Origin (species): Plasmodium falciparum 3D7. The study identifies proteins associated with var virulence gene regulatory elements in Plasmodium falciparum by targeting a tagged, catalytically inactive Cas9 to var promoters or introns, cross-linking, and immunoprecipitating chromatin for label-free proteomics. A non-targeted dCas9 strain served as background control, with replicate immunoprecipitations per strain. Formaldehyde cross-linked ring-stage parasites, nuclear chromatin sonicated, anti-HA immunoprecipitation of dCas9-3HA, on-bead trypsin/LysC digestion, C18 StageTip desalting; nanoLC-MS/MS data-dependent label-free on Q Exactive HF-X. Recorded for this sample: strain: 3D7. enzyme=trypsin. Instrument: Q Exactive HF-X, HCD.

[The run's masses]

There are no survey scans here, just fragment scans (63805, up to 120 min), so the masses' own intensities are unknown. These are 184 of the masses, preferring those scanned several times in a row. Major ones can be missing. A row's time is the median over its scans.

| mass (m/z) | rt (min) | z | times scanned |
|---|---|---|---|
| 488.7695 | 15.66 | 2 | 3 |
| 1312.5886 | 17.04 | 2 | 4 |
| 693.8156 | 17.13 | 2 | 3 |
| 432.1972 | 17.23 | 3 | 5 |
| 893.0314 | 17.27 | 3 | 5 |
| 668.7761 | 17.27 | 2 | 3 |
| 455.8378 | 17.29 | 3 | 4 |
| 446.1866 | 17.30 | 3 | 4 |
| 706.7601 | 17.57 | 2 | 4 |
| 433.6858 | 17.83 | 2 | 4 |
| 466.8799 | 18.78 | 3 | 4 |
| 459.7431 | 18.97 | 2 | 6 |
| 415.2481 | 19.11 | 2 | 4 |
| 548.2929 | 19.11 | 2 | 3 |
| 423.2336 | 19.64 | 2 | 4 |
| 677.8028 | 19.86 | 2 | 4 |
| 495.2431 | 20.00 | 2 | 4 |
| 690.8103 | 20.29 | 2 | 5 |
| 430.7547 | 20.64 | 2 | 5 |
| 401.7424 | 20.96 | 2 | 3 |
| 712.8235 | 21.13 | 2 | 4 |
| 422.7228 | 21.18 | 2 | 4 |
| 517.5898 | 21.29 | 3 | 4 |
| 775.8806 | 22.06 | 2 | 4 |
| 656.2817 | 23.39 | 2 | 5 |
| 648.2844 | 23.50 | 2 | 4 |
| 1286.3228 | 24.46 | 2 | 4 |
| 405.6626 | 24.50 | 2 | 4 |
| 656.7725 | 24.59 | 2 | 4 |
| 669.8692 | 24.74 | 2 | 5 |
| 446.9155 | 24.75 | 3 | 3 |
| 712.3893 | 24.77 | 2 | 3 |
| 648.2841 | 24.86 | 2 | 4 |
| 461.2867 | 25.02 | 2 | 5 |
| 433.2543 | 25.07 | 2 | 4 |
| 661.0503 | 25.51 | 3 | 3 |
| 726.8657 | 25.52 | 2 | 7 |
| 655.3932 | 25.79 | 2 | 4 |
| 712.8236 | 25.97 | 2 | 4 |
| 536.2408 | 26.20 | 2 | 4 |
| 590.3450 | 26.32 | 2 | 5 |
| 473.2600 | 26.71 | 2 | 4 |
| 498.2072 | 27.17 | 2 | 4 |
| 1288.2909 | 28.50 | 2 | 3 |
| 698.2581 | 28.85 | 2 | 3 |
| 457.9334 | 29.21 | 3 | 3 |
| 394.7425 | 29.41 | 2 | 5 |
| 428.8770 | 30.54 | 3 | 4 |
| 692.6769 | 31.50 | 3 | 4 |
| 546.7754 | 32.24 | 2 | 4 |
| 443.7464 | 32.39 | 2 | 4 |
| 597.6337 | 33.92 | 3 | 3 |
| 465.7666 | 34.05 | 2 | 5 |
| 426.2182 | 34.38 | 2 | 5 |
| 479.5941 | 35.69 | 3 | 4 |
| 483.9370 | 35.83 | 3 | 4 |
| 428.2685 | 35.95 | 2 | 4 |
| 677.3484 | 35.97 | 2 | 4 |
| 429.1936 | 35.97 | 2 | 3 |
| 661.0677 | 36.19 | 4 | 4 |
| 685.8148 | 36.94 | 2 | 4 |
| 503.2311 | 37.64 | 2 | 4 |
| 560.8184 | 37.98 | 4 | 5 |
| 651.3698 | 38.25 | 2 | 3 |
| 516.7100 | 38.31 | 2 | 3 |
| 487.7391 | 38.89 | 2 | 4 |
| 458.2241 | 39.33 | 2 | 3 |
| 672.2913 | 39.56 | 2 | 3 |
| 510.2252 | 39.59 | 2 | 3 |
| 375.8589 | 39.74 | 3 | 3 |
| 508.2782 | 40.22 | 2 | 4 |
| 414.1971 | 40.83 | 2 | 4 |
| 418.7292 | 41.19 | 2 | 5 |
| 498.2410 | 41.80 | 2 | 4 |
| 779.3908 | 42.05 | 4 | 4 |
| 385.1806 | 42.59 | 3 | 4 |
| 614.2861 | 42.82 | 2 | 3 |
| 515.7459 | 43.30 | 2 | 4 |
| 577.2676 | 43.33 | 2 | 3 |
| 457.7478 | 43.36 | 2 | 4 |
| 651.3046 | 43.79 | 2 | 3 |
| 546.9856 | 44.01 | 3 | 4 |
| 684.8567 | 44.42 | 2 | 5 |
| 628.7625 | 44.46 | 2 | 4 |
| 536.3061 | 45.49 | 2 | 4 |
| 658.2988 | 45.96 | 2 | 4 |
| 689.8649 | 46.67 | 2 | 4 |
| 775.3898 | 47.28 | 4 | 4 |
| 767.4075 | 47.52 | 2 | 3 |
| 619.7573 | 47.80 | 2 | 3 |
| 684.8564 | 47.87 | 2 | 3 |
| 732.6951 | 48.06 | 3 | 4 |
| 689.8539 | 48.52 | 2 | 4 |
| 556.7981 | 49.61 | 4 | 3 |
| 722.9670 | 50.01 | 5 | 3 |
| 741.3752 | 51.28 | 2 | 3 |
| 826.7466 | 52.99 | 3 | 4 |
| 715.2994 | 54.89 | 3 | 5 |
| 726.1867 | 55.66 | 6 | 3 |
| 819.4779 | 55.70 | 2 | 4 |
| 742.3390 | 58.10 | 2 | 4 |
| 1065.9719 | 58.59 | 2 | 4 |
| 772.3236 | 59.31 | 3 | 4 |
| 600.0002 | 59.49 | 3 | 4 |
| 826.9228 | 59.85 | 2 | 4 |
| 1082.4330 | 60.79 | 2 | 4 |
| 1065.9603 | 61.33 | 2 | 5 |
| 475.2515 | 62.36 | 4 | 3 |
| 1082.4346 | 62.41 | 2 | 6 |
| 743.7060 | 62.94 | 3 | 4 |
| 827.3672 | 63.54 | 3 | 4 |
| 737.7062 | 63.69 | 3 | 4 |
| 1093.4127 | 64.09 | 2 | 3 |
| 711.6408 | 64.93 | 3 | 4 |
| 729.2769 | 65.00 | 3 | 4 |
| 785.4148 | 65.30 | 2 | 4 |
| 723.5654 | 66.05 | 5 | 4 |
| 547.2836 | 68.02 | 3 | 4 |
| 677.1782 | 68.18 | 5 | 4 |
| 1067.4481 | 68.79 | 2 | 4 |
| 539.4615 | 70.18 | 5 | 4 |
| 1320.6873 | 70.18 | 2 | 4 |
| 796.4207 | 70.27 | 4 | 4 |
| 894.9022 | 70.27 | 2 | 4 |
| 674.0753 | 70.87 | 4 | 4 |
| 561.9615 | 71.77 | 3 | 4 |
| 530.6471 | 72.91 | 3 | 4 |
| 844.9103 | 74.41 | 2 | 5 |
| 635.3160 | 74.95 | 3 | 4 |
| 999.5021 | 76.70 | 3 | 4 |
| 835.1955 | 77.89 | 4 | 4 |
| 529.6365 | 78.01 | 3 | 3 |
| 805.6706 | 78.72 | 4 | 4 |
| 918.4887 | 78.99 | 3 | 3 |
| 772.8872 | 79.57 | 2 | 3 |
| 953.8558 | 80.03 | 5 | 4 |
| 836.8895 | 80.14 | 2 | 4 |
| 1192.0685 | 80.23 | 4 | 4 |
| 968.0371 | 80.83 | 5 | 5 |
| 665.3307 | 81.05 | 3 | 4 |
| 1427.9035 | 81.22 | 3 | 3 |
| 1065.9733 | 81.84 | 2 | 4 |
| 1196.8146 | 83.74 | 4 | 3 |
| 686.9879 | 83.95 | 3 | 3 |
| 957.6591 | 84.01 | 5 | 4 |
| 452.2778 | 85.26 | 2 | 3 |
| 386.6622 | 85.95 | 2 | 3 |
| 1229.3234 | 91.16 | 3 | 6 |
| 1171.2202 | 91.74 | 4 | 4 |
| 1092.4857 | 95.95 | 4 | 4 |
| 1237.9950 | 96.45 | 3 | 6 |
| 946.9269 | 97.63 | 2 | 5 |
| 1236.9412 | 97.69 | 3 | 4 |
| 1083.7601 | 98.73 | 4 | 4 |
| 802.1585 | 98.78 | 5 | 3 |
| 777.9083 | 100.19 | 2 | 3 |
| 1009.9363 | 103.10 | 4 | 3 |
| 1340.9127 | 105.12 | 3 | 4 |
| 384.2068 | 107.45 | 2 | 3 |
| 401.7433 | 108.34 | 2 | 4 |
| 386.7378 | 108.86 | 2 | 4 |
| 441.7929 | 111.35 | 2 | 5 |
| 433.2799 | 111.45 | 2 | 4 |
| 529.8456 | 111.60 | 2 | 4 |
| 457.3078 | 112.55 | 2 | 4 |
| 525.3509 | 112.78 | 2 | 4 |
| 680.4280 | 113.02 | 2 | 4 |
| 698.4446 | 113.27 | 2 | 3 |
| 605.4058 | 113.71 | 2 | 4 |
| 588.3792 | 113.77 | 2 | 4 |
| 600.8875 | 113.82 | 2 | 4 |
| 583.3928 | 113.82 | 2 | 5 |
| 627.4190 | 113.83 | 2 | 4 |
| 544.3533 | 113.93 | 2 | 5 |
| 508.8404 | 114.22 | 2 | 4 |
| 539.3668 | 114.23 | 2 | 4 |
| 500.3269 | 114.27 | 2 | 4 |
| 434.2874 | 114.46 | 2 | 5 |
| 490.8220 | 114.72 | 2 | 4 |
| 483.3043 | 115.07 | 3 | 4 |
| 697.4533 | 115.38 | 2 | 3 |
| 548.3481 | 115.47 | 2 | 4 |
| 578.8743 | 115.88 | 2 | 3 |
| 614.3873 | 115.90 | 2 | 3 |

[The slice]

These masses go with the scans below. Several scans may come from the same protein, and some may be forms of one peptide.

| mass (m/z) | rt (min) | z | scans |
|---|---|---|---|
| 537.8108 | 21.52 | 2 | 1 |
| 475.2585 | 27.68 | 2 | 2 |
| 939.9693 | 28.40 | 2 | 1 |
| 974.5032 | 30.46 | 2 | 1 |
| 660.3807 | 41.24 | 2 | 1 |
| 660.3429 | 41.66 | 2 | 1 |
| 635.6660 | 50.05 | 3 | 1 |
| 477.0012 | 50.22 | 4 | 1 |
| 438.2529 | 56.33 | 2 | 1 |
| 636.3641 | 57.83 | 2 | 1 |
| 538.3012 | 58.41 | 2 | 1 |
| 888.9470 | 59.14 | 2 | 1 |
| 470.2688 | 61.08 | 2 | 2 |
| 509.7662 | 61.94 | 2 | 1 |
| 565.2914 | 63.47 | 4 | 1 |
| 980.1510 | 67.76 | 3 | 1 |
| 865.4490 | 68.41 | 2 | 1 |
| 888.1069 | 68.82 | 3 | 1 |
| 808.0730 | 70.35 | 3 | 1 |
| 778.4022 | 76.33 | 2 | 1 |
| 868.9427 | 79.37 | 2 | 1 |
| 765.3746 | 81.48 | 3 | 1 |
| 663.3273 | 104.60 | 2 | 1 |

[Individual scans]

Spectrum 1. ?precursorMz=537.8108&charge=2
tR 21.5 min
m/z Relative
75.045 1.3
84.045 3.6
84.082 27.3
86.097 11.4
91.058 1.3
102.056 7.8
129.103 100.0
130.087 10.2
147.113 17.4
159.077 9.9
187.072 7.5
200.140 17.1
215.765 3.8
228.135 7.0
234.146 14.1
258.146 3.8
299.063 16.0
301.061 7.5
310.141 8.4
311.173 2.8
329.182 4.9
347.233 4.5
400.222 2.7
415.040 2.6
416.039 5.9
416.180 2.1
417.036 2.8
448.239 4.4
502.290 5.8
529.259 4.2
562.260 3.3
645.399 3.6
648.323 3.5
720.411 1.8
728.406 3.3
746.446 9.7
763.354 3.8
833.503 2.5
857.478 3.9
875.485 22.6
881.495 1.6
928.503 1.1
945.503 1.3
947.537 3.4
Best hit: AKETANIISK, 0.99
Protein: Serine/threonine-protein phosphatase PGAM5, mitochondrial (PF3D7_0413500, Q8I1V2)
Peak annotations: y1 (147.113), y2 (234.146), y3 (347.233), y6 (645.399), y7 (746.446), y8 (875.485), y9^2+ (502.290), b2 (200.140), b3 (329.182), b7 (728.406), b9 (928.503), y1-H2O (129.103), y1-NH3 (130.087), y8-H2O (857.478), b3-H2O (311.173), int TANI (400.222), int ETAN (416.180), imm. E-H2O (84.045), imm. K-NH3 (84.082), imm. L/I (86.097), imm. E (102.056)

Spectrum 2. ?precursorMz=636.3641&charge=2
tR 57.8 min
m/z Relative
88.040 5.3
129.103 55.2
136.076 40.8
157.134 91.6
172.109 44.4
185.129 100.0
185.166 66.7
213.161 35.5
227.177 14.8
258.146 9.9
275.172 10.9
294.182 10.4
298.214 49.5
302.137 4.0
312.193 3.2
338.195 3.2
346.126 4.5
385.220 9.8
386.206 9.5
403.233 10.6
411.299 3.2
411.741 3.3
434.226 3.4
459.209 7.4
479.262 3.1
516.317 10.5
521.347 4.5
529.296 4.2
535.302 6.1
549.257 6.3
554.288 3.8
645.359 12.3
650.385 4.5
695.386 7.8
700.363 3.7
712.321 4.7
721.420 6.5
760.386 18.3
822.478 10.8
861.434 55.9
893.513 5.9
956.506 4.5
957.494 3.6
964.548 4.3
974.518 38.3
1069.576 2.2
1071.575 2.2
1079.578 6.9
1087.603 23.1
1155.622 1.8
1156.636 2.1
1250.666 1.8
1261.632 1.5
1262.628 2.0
Best hit: AILLTDELQQK, 0.99
Protein: Serine hydroxymethyltransferase (SHMT, Q8I566)
Peak annotations: y2 (275.172), y3 (403.233), y4 (516.317), y5 (645.359), y6 (760.386), y7 (861.434), y8 (974.518), y9 (1087.603), b2 (185.129), b3 (298.214), b4 (411.299), y1-H2O (129.103), y2-NH3 (258.146), y3-H2O (385.220), y3-NH3 (386.206), y8-H2O (956.506), y8-NH3 (957.494), y9-H2O^2+ (535.302), a2 (157.134), int IL (227.177), int TDE (346.126), int LTDE (459.209), imm. D (88.040)

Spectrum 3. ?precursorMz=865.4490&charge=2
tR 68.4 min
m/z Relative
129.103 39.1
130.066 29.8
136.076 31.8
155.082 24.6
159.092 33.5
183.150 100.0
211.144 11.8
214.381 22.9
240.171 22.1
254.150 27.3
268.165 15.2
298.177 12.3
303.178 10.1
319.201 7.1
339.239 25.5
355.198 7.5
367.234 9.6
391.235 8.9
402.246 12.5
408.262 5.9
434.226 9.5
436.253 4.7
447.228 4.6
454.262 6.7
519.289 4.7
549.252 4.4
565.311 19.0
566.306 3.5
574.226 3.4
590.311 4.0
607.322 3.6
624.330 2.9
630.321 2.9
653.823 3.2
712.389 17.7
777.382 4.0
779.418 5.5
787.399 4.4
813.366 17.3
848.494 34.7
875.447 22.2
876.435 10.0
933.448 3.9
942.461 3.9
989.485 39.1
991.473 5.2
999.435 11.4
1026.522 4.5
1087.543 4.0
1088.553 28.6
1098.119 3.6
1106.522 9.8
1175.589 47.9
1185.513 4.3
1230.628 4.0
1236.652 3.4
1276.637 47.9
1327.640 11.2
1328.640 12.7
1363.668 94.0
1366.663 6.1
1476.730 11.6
Best hit: VGPISTSVNYFYVQR, 0.99
Protein: Translocon component PTEX88 (PF3D7_1105600, Q8IIU7)
Peak annotations: y2 (303.178), y3 (402.246), y4 (565.311), y6 (875.447), y7 (989.485), y8 (1088.553), y9 (1175.589), y10 (1276.637), y11 (1363.668), y13^2+ (787.399), b3 (254.150), b4 (367.234), b5 (454.262), b12 (1328.640), b5-H2O (436.253), b7-H2O (624.330), a2 (129.103), a4 (339.239), int GP (155.082), int PI-CO (183.150), int PI (211.144), int GPI (268.165), int PIS (298.177), int GPIS (355.198), imm. Y (136.076)

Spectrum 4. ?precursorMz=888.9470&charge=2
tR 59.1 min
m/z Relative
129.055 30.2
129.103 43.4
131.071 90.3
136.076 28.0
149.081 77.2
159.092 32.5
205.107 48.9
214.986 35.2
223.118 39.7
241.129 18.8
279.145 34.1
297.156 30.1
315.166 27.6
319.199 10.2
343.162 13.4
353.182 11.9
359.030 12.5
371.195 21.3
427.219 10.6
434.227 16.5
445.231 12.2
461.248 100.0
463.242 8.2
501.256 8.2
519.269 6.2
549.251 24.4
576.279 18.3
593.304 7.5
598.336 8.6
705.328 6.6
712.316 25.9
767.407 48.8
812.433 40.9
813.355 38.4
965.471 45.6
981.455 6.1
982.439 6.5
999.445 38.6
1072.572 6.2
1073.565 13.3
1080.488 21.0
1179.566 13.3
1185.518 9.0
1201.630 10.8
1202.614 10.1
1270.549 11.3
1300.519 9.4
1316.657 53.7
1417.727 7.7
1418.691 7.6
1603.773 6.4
Best hit: AGDVVRVDIFEDTQGR, 0.99
Protein: Single-strand telomeric DNA-binding protein GBP2, putative (PF3D7_1006800, Q8IJX3)
Peak annotations: y4 (461.248), y5 (576.279), y6 (705.328), y8 (965.471), y9 (1080.488), y10 (1179.566), y13^2+ (767.407), b4 (343.162), b6 (598.336), b8 (812.433), b10 (1072.572), b11 (1201.630), b12 (1316.657), y12-NH3 (1417.727), a4 (315.166), int GDVV (371.195)

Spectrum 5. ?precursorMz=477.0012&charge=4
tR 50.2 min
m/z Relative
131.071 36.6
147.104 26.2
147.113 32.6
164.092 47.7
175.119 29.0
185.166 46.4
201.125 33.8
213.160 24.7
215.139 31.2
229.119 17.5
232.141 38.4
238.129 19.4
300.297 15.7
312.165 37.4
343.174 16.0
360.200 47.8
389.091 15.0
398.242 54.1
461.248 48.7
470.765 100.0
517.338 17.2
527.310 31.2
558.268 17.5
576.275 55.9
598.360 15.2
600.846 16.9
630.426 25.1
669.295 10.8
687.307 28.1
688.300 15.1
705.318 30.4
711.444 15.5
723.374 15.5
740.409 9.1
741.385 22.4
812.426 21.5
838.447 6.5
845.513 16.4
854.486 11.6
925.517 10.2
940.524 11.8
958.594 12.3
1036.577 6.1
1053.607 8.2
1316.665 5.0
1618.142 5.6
Relative to scan 4, the neutral mass is about 128.10 Da heavier. Recurring here: scan 4's y4, y5 and y6. Shifted by that mass: scan 4's b8 to 940.524 (b9 here).
Best hit: KAGDVVRVDIFEDTQGR, 0.99
Protein: Single-strand telomeric DNA-binding protein GBP2, putative (PF3D7_1006800, Q8IJX3)
Peak annotations: y1 (175.119), y2 (232.141), y3 (360.200), y4 (461.248), y5 (576.275), y6 (705.318), b9 (940.524), b9^2+ (470.765), b10 (1053.607), b10^2+ (527.310), b11^2+ (600.846), y3-NH3 (343.174), y5-H2O (558.268), y6-H2O (687.307), b10-NH3 (1036.577), int DI-CO (201.125), int DI (229.119)

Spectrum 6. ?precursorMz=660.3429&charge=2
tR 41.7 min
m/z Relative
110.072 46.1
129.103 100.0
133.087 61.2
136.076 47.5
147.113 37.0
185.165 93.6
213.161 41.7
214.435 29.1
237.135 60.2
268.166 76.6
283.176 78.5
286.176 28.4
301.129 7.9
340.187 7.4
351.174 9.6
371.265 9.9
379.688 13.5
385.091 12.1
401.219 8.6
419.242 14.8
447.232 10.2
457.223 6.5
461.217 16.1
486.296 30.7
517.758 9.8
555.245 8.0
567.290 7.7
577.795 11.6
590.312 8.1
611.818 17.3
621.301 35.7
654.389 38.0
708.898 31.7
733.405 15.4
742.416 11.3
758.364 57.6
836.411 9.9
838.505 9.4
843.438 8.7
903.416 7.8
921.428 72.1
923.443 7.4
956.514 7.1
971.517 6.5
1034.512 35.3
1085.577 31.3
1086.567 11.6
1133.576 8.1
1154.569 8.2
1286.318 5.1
Best hit: VSVIYHSDMIR, 0.99
Protein: Serine/threonine-protein phosphatase PGAM5, mitochondrial (PF3D7_0413500, Q8I1V2)
Peak annotations: y3 (419.242), y5 (621.301), y6 (758.364), y6^2+ (379.688), y7 (921.428), y7^2+ (461.217), y8 (1034.512), y8^2+ (517.758), y9 (1133.576), y9^2+ (567.290), b3 (286.176), y7-H2O (903.416), b3-H2O (268.166), imm. H (110.072), imm. Y (136.076)

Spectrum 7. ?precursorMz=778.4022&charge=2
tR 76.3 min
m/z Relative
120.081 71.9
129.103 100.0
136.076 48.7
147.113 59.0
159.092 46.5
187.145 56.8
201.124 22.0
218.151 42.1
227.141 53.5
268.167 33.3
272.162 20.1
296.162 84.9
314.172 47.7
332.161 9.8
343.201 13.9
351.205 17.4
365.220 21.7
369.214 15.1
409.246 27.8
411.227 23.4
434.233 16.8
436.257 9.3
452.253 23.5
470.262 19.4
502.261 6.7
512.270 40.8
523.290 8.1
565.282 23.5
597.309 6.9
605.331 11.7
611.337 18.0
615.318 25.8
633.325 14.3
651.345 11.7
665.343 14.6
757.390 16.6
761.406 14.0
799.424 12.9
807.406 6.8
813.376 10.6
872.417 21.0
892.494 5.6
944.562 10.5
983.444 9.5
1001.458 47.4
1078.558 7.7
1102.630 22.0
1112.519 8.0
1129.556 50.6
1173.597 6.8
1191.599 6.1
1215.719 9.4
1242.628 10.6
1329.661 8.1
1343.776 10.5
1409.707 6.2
Best hit: [Acetyl]-ALSIKEDFSSAFAK, 0.99
Protein: Plasmepsin I (PMI, Q7KQM4)
Peak annotations: y1 (147.113), y2 (218.151), y3 (365.220), y4 (436.257), y5 (523.290), y7 (757.390), y8 (872.417), y9 (1001.458), y10 (1129.556), y10^2+ (565.282), y11 (1242.628), y12 (1329.661), y12^2+ (665.343), b2 (227.141), b3 (314.172), b7 (799.424), b11 (1191.599), b13 (1409.707), y1-H2O (129.103), y2-NH3 (201.124), y9-H2O (983.444), y10-NH3 (1112.519), b3-H2O (296.162), b4-H2O (409.246), imm. F (120.081)

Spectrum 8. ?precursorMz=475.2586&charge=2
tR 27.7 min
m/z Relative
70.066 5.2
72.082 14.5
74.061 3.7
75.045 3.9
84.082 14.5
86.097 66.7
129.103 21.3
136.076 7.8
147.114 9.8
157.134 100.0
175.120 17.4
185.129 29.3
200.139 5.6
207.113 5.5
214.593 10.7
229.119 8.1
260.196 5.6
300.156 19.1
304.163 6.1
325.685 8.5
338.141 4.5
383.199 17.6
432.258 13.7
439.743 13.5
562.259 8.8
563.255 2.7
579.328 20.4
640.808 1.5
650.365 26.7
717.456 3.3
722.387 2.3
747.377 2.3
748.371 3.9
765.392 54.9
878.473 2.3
Best hit: ALDAFKER, 0.99
Protein: 2-Cys peroxiredoxin (tpx1, Q9N699)
Peak annotations: y1 (175.120), y2 (304.163), y3 (432.258), y4 (579.328), y5 (650.365), y5^2+ (325.685), y6 (765.392), y6^2+ (383.199), y7 (878.473), y7^2+ (439.743), b2 (185.129), b3 (300.156), y6-H2O (747.377), y6-NH3 (748.371), a2 (157.134), int LD (229.119), imm. K-NH3 (84.082), imm. L/I (86.097)

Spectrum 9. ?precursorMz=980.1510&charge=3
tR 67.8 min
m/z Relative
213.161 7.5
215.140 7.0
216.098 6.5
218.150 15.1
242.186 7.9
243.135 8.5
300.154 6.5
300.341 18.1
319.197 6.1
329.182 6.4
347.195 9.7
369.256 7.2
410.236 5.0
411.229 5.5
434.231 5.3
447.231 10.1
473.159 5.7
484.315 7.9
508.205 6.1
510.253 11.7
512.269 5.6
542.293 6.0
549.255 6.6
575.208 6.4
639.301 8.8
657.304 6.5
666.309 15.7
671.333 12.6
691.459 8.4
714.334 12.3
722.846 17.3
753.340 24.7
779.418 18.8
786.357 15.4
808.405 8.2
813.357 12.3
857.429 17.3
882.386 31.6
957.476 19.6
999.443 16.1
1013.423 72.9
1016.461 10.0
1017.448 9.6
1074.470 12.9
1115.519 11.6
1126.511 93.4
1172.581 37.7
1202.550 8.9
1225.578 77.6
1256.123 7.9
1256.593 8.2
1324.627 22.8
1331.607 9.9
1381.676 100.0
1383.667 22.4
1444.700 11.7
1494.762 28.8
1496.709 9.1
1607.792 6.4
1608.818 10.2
Best hit: ADLKNEDNSSKELIGVVIMENEYEAK, 0.99
Protein: Single-strand telomeric DNA-binding protein GBP2, putative (PF3D7_1006800, Q8IJX3)
Peak annotations: y2 (218.150), y3 (347.195), y4 (510.253), y5 (639.301), y6 (753.340), y7 (882.386), y8 (1013.423), y9 (1126.511), y10 (1225.578), y11 (1324.627), y12 (1381.676), y13 (1494.762), y22^2+ (1256.123), b3 (300.154), b5 (542.293), b6 (671.333), b7 (786.357), b10 (1074.470), b11 (1202.550), b12 (1331.607), b12^2+ (666.309), b13 (1444.700), b13^2+ (722.846), b16^2+ (857.429), y3-H2O (329.182), b4-H2O (410.236), b4-NH3 (411.229), b12-H2O^2+ (657.304), b13-NH3^2+ (714.334), int VI (213.161), int EL-CO (215.140), int LK (242.186), int EL (243.135), int NEDN (473.159), int KELI (484.315)

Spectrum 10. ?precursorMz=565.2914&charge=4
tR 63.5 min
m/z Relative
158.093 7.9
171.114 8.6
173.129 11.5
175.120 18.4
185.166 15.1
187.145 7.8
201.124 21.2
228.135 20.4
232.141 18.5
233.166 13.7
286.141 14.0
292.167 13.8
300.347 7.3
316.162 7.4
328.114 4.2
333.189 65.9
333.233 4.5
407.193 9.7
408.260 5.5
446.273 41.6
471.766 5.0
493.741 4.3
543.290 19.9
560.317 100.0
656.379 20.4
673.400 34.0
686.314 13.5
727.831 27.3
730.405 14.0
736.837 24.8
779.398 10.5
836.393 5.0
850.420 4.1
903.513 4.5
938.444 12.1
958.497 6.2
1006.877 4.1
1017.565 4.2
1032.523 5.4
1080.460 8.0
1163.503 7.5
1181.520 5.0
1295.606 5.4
Best hit: YKDLGNGEHLEDTILNITGR, 0.99
Protein: Lysine--tRNA ligase (PF3D7_1350100, Q8IDJ8)
Peak annotations: y1 (175.120), y2 (232.141), y3 (333.189), y4 (446.273), y5 (560.317), y6 (673.400), b2 (292.167), b3 (407.193), b12^2+ (686.314), b13^2+ (736.837), y1-NH3 (158.093), y3-NH3 (316.162), y5-NH3 (543.290), y6-NH3 (656.379), b13-H2O^2+ (727.831), int LG (171.114), int LN (228.135), int DLG (286.141)

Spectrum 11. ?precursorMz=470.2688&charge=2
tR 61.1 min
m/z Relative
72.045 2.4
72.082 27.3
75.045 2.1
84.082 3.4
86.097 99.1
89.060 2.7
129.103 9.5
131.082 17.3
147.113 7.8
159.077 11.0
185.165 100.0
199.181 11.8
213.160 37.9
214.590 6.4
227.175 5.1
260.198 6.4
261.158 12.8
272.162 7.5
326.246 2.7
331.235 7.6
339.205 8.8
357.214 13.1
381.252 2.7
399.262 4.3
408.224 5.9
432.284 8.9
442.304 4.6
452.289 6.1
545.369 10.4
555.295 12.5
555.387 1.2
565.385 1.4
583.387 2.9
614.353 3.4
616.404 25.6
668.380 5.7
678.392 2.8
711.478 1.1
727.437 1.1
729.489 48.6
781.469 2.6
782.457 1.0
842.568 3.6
Best hit: SALIFFNK, 0.99
Protein: Serine hydroxymethyltransferase (SHMT, Q8I566)
Peak annotations: y1 (147.113), y2 (261.158), y3 (408.224), y4 (555.295), y5 (668.380), y6 (781.469), b2 (159.077), b3 (272.162), y1-H2O (129.103), a2 (131.082), imm. K-NH3 (84.082), imm. L/I (86.097)

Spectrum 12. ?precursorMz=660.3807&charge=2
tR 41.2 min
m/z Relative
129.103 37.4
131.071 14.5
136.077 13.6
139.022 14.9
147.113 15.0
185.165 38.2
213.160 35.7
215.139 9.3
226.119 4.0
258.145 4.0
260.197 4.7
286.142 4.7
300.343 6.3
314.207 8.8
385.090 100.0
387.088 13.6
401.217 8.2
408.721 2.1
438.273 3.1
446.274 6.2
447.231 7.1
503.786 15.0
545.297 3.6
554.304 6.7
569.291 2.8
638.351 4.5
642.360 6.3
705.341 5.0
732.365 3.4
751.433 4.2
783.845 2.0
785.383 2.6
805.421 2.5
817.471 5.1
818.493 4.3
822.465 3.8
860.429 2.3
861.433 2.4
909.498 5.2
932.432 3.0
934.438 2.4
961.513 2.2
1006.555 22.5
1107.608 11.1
Best hit: VITPSAIAEKYK, 0.99
Protein: 40S ribosomal protein S25 (PF3D7_1421200, Q8ILN8)
Peak annotations: y1 (147.113), y3 (438.273), y5 (638.351), y6 (751.433), y7 (822.465), y8 (909.498), y9 (1006.555), y9^2+ (503.786), y10 (1107.608), y10^2+ (554.304), b2 (213.160), b3 (314.207), y1-H2O (129.103), y10-H2O^2+ (545.297), a2 (185.165), int IT (215.139), int EK (258.145), int TPS (286.142), int PSAIAE (569.291), imm. Y (136.077)

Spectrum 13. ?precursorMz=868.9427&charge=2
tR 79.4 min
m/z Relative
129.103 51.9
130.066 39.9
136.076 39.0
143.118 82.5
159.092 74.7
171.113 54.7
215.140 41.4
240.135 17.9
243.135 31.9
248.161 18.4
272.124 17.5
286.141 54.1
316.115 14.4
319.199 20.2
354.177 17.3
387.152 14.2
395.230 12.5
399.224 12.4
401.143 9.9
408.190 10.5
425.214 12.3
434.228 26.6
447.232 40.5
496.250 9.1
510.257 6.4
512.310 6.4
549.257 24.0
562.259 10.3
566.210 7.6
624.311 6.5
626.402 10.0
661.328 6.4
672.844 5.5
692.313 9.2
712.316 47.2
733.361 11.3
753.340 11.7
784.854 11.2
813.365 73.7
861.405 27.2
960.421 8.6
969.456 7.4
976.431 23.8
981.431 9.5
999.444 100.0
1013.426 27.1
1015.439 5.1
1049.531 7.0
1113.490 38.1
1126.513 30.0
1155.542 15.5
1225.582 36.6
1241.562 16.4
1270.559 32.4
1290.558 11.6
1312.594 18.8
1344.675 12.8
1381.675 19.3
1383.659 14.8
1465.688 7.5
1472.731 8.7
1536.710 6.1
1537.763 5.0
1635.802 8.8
Compared with scan 9, the neutral mass is about 1201.56 Da lighter. Shared peaks include scan 9's y4, y6, y8, y9, y10 and y12. Moved by the same mass: that scan's b13 to 243.135 (b2 here).
Best hit: ELIGVVIMENEYEAK, 0.99
Protein: Single-strand telomeric DNA-binding protein GBP2, putative (PF3D7_1006800, Q8IJX3)
Peak annotations: y4 (510.257), y6 (753.340), y8 (1013.426), y9 (1126.513), y10 (1225.582), y12 (1381.675), b2 (243.135), b5 (512.310), y1-H2O (129.103), b4-H2O (395.230), a2 (215.140), imm. Y (136.076)

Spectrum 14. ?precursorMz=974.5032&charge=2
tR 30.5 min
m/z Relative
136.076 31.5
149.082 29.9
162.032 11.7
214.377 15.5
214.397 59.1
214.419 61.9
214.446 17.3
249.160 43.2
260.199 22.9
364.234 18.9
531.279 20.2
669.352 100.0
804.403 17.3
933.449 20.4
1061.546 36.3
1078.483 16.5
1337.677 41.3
Best hit: no confident match

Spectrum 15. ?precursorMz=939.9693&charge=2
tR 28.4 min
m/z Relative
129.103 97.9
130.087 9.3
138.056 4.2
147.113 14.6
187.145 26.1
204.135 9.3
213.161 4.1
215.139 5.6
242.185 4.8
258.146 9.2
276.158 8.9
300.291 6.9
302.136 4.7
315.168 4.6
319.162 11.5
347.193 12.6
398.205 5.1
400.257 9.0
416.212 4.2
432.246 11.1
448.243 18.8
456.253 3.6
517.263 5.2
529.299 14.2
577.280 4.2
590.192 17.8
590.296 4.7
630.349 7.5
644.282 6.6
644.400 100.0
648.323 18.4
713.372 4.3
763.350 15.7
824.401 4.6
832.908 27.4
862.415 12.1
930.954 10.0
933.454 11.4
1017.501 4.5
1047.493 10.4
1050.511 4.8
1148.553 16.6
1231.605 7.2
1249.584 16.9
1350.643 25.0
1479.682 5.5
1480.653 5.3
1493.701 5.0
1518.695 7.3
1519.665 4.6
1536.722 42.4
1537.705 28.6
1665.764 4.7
Best hit: TLKGETTTNAVDAETAEK, 0.75
Peak annotations: y1 (147.113), y2 (276.158), y3 (347.193), y4 (448.243), y5 (577.280), y6 (648.323), y7 (763.350), y8 (862.415), y9 (933.454), y10 (1047.493), y11 (1148.553), y12 (1249.584), y13 (1350.643), y14 (1479.682), y15 (1536.722), y16^2+ (832.908), b2 (215.139), b4 (400.257), b5 (529.299), b6 (630.349), b10 (1017.501), b12 (1231.605), y1-H2O (129.103), y1-NH3 (130.087), y2-H2O (258.146), y15-H2O (1518.695), y15-NH3 (1519.665), y16-NH3^2+ (824.401), b7-H2O (713.372), a2 (187.145), parent-H2O^2+ (930.954), int LK (242.185), int AET (302.136), int KGE (315.168), int KGET (416.212)

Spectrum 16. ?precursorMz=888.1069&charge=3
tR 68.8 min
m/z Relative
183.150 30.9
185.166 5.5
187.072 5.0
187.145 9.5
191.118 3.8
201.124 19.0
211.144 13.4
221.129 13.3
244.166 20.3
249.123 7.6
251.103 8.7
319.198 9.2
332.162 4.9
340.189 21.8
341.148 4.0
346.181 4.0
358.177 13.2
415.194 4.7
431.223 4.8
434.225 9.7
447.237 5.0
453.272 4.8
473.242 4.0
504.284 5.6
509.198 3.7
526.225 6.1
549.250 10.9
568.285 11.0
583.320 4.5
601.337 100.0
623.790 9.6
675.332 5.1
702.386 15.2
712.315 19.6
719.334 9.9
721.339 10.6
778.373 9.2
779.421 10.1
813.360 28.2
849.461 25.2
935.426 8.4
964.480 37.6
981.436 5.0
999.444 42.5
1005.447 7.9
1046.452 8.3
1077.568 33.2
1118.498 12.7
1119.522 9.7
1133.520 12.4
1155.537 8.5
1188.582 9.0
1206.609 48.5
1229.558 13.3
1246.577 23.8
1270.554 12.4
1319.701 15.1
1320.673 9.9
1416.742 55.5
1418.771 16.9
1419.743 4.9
Best hit: ISYNKDGPENQPIEIDFTPPYPK, 0.99
Protein: Lysine--tRNA ligase (PF3D7_1350100, Q8IDJ8)
Peak annotations: y2 (244.166), y4 (504.284), y5 (601.337), y6 (702.386), y7 (849.461), y8 (964.480), y9 (1077.568), y10 (1206.609), y11 (1319.701), y12 (1416.742), b2 (201.124), b7 (778.373), b10 (1118.498), b11 (1246.577), b11^2+ (623.790), y10-H2O (1188.582), b3-H2O (346.181), b11-NH3 (1229.558), int PI-CO (183.150), int PI (211.144), int FT-CO (221.129), int FT (249.123), int SY (251.103), int PIE (340.189), int PEN (341.148), int PPY (358.177), int NKDG (415.194), int PIEI (453.272)

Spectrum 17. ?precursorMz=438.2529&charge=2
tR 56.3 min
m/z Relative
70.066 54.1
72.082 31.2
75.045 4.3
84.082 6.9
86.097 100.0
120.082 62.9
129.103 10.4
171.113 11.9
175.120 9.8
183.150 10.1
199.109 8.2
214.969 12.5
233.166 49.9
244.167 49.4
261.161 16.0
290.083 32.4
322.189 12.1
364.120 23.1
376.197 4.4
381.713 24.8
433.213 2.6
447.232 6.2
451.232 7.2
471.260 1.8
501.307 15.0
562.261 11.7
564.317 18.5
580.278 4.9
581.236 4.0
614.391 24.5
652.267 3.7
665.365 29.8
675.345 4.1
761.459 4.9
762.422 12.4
Best hit: LPTLEFR, 0.99
Protein: Plasmepsin I (PMI, Q7KQM4)
Peak annotations: y1 (175.120), y2 (322.189), y3 (451.232), y4 (564.317), y5 (665.365), y6 (762.422), y6^2+ (381.713), a2 (183.150), int PT-CO (171.113), int PT (199.109), imm. P (70.066), imm. L/I (86.097), imm. F (120.082)

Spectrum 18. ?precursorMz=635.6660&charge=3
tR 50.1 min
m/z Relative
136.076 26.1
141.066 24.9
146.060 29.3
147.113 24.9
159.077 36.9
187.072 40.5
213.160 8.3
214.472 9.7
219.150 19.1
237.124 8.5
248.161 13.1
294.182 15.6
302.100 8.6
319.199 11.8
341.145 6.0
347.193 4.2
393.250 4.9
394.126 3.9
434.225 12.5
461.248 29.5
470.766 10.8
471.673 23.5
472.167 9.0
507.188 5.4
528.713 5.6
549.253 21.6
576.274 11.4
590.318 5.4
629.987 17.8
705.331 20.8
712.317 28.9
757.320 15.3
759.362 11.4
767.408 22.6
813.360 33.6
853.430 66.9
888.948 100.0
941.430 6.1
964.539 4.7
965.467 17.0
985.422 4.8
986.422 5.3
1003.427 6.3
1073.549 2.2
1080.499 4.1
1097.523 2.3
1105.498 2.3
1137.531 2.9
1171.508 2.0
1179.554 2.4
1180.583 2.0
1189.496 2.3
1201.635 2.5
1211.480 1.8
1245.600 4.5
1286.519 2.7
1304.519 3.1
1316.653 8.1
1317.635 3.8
The same neutral mass as scan 5, in a different charge state and at about the same time. The peaks in common include that scan's b9^2+, y4 and y5.
Best hit: KAGDVVRVDIFEDTQGR, 0.99
Protein: Single-strand telomeric DNA-binding protein GBP2, putative (PF3D7_1006800, Q8IJX3)
Peak annotations: y4 (461.248), y5 (576.274), y8 (965.467), y9 (1080.499), y10 (1179.554), y13^2+ (767.408), y15^2+ (853.430), y16^2+ (888.948), b9^2+ (470.766), parent-NH3^3+ (629.987)

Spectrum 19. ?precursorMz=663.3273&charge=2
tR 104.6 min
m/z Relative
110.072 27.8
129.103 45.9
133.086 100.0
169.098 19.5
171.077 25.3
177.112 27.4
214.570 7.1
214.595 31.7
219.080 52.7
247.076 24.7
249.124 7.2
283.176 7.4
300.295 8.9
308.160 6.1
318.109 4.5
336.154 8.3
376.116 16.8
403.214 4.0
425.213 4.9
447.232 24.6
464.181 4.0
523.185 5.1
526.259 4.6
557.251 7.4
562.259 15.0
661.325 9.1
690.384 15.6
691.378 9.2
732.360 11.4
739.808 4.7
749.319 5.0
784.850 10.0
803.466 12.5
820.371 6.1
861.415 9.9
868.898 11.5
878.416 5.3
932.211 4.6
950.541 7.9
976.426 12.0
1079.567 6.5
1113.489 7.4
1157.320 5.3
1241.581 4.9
Best hit: DMEFIADMLLK, 0.90
Protein: Serine hydroxymethyltransferase (SHMT, Q8I566)
Peak annotations: y6 (690.384), y7 (803.466), y8 (950.541), y9 (1079.567), b2 (247.076), b3 (376.116), b4 (523.185), y1-H2O (129.103), a2 (219.080), int ADM (318.109)

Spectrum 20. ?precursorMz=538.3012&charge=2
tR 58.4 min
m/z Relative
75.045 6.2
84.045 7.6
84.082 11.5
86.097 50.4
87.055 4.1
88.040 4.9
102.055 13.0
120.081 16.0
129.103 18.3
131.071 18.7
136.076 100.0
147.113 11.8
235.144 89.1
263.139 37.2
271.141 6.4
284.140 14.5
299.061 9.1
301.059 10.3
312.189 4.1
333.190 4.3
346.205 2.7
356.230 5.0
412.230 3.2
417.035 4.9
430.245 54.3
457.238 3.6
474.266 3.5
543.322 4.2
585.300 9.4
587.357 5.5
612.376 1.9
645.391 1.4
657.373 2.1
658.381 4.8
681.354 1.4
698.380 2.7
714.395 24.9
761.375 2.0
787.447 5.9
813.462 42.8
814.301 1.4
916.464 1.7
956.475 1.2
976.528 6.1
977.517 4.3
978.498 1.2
Best hit: VYVGNLPWK, 0.99
Protein: Single-strand telomeric DNA-binding protein GBP2, putative (PF3D7_1006800, Q8IJX3)
Peak annotations: y1 (147.113), y2 (333.190), y3 (430.245), y5 (657.373), y6 (714.395), y7 (813.462), y8 (976.528), b2 (263.139), y1-H2O (129.103), a2 (235.144), int VGN (271.141), int PW (284.140), imm. K-NH3 (84.082), imm. L/I (86.097), imm. N (87.055), imm. Y (136.076)

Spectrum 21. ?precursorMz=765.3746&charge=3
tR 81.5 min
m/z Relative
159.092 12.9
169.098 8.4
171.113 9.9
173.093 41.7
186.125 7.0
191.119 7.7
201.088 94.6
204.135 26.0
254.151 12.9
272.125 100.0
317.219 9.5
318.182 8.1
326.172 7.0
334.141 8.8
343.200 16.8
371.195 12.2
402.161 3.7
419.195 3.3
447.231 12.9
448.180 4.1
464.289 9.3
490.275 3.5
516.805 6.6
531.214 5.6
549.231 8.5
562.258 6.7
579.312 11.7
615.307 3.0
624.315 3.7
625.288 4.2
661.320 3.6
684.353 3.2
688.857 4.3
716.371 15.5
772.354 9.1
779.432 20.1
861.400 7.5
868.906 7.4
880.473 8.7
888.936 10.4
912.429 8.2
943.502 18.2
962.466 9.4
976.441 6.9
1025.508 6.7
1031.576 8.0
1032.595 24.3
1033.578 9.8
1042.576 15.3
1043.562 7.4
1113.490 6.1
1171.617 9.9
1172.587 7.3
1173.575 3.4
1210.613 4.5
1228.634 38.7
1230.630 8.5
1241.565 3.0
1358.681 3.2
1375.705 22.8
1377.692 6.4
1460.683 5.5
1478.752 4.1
Best hit: AEAVFADNTFGEVNLHDFIGK, 0.99
Protein: 2-Cys peroxiredoxin (tpx1, Q9N699)
Peak annotations: y2 (204.135), y3 (317.219), y4 (464.289), y5 (579.312), y6 (716.371), y8 (943.502), y9 (1042.576), y10 (1171.617), y11 (1228.634), y12 (1375.705), y16^2+ (888.936), y17^2+ (962.466), b2 (201.088), b3 (272.125), b4 (371.195), y2-H2O (186.125), y11-H2O (1210.613), y12-NH3 (1358.681), a2 (173.093), a4 (343.200), int AV (171.113), int AVF (318.182), int FAD (334.141), int ADNT (402.161)

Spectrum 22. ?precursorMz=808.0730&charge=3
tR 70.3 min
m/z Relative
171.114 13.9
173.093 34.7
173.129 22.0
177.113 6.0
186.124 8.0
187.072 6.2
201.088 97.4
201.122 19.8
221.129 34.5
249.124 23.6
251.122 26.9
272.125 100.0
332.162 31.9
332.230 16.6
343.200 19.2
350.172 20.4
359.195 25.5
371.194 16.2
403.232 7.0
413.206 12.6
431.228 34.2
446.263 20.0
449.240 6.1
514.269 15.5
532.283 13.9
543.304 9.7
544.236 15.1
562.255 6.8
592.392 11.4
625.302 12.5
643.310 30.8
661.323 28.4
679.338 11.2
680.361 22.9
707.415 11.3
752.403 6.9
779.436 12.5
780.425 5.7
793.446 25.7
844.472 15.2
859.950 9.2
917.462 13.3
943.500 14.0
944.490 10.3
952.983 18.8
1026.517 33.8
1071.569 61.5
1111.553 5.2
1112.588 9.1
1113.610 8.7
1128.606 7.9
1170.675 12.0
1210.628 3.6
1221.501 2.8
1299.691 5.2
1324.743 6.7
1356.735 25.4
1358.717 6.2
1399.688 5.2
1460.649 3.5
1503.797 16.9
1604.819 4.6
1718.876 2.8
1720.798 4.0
Compared with scan 21, this peptide measures about 128.10 Da heavier. Shared peaks include that scan's b2, b3 and b4. Moved by the same mass: that scan's y2 to 332.230 (y3 here), y5 to 707.415 (y6 here), y6 to 844.472 (y7 here), y9 to 1170.675 (y10 here), y11 to 1356.735 (y12 here).
Best hit: AEAVFADNTFGEVNLHDFIGKK, 0.99
Protein: 2-Cys peroxiredoxin (tpx1, Q9N699)
Peak annotations: y3 (332.230), y6 (707.415), y7 (844.472), y10 (1170.675), y12 (1356.735), y13 (1503.797), y13^2+ (752.403), y15 (1718.876), y15^2+ (859.950), y16^2+ (917.462), y17^2+ (952.983), y18^2+ (1026.517), b2 (201.088), b3 (272.125), b4 (371.194), a2 (173.093), a4 (343.200)

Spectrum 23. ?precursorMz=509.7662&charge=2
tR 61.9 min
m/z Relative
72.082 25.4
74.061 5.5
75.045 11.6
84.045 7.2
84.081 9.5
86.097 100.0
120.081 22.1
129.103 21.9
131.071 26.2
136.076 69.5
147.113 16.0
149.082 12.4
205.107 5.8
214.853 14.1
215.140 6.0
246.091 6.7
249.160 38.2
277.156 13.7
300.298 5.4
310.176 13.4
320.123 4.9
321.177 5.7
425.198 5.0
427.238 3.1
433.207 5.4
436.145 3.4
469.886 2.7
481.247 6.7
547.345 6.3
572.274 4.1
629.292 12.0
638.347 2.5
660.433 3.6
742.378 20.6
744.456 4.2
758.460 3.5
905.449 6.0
Best hit: IYLGFDYK, 0.99
Protein: Translocon component PTEX88 (PF3D7_1105600, Q8IIU7)
Peak annotations: y1 (147.113), y2 (310.176), y3 (425.198), y4 (572.274), y5 (629.292), y6 (742.378), y7 (905.449), b2 (277.156), y1-H2O (129.103), a2 (249.160), int GFD (320.123), int LGFD (433.207), int YLGF (481.247), imm. K-NH3 (84.081), imm. L/I (86.097), imm. F (120.081), imm. Y (136.076)

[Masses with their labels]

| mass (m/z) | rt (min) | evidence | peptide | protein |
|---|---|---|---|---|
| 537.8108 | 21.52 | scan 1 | AKETANIISK | Serine/threonine-protein phosphatase PGAM5, mitochondrial (Q8I1V2) |
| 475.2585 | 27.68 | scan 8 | ALDAFKER | tpx1 |
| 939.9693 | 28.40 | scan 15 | TLKGETTTNAVDAETAEK (uncertain) | - |
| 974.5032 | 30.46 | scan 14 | unassigned | - |
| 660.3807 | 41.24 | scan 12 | VITPSAIAEKYK | 40S ribosomal protein S25 (Q8ILN8) |
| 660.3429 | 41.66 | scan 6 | VSVIYHSDMIR | Serine/threonine-protein phosphatase PGAM5, mitochondrial (Q8I1V2) |
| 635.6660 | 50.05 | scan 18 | KAGDVVRVDIFEDTQGR | Single-strand telomeric DNA-binding protein GBP2, putative (Q8IJX3) |
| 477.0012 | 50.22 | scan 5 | KAGDVVRVDIFEDTQGR | Single-strand telomeric DNA-binding protein GBP2, putative (Q8IJX3) |
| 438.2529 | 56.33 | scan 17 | LPTLEFR | PMI |
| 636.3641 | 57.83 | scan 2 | AILLTDELQQK | SHMT |
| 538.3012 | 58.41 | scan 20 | VYVGNLPWK | Single-strand telomeric DNA-binding protein GBP2, putative (Q8IJX3) |
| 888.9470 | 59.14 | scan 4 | AGDVVRVDIFEDTQGR | Single-strand telomeric DNA-binding protein GBP2, putative (Q8IJX3) |
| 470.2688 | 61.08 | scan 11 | SALIFFNK | SHMT |
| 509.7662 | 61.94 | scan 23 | IYLGFDYK | Translocon component PTEX88 (Q8IIU7) |
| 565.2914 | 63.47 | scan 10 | YKDLGNGEHLEDTILNITGR | Lysine--tRNA ligase (Q8IDJ8) |
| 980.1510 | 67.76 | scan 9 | ADLKNEDNSSKELIGVVIMENEYEAK | Single-strand telomeric DNA-binding protein GBP2, putative (Q8IJX3) |
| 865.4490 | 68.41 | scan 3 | VGPISTSVNYFYVQR | Translocon component PTEX88 (Q8IIU7) |
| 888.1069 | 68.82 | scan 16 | ISYNKDGPENQPIEIDFTPPYPK | Lysine--tRNA ligase (Q8IDJ8) |
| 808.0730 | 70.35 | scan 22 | AEAVFADNTFGEVNLHDFIGKK | tpx1 |
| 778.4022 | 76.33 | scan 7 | [Acetyl]-ALSIKEDFSSAFAK | PMI |
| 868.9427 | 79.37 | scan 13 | ELIGVVIMENEYEAK | Single-strand telomeric DNA-binding protein GBP2, putative (Q8IJX3) |
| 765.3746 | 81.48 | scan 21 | AEAVFADNTFGEVNLHDFIGK | tpx1 |
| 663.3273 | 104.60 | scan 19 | DMEFIADMLLK | SHMT |

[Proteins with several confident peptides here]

- Scans 1 and 6: 2 peptides of Serine/threonine-protein phosphatase PGAM5, mitochondrial (PF3D7_0413500, Q8I1V2). These scans cover residues 150-170 of its 295 residues.
- Scans 2, 11 and 19: 3 peptides of Serine hydroxymethyltransferase (SHMT, Q8I566). These scans cover residues 244-251 and 386-407 of its 442 residues.
- Scans 3 and 23: 2 peptides of Translocon component PTEX88 (PF3D7_1105600, Q8IIU7). These scans cover residues 519-526 and 668-682 of its 777 residues.
- Scans 4, 5, 9, 13, 18 and 20: 5 peptides of Single-strand telomeric DNA-binding protein GBP2, putative (PF3D7_1006800, Q8IJX3). These scans cover residues 14-22, 34-50 and 197-222 of its 246 residues.
- Scans 7 and 17: 2 peptides of Plasmepsin I (PMI, Q7KQM4). These scans cover residues 2-15 and 377-383 of its 452 residues.
- Scans 8, 21 and 22: 3 peptides of 2-Cys peroxiredoxin (tpx1, Q9N699). These scans cover residues 14-35 and 60-67 of its 195 residues.
- Scans 10 and 16: 2 peptides of Lysine--tRNA ligase (PF3D7_1350100, Q8IDJ8). These scans cover residues 119-138 and 378-400 of its 583 residues.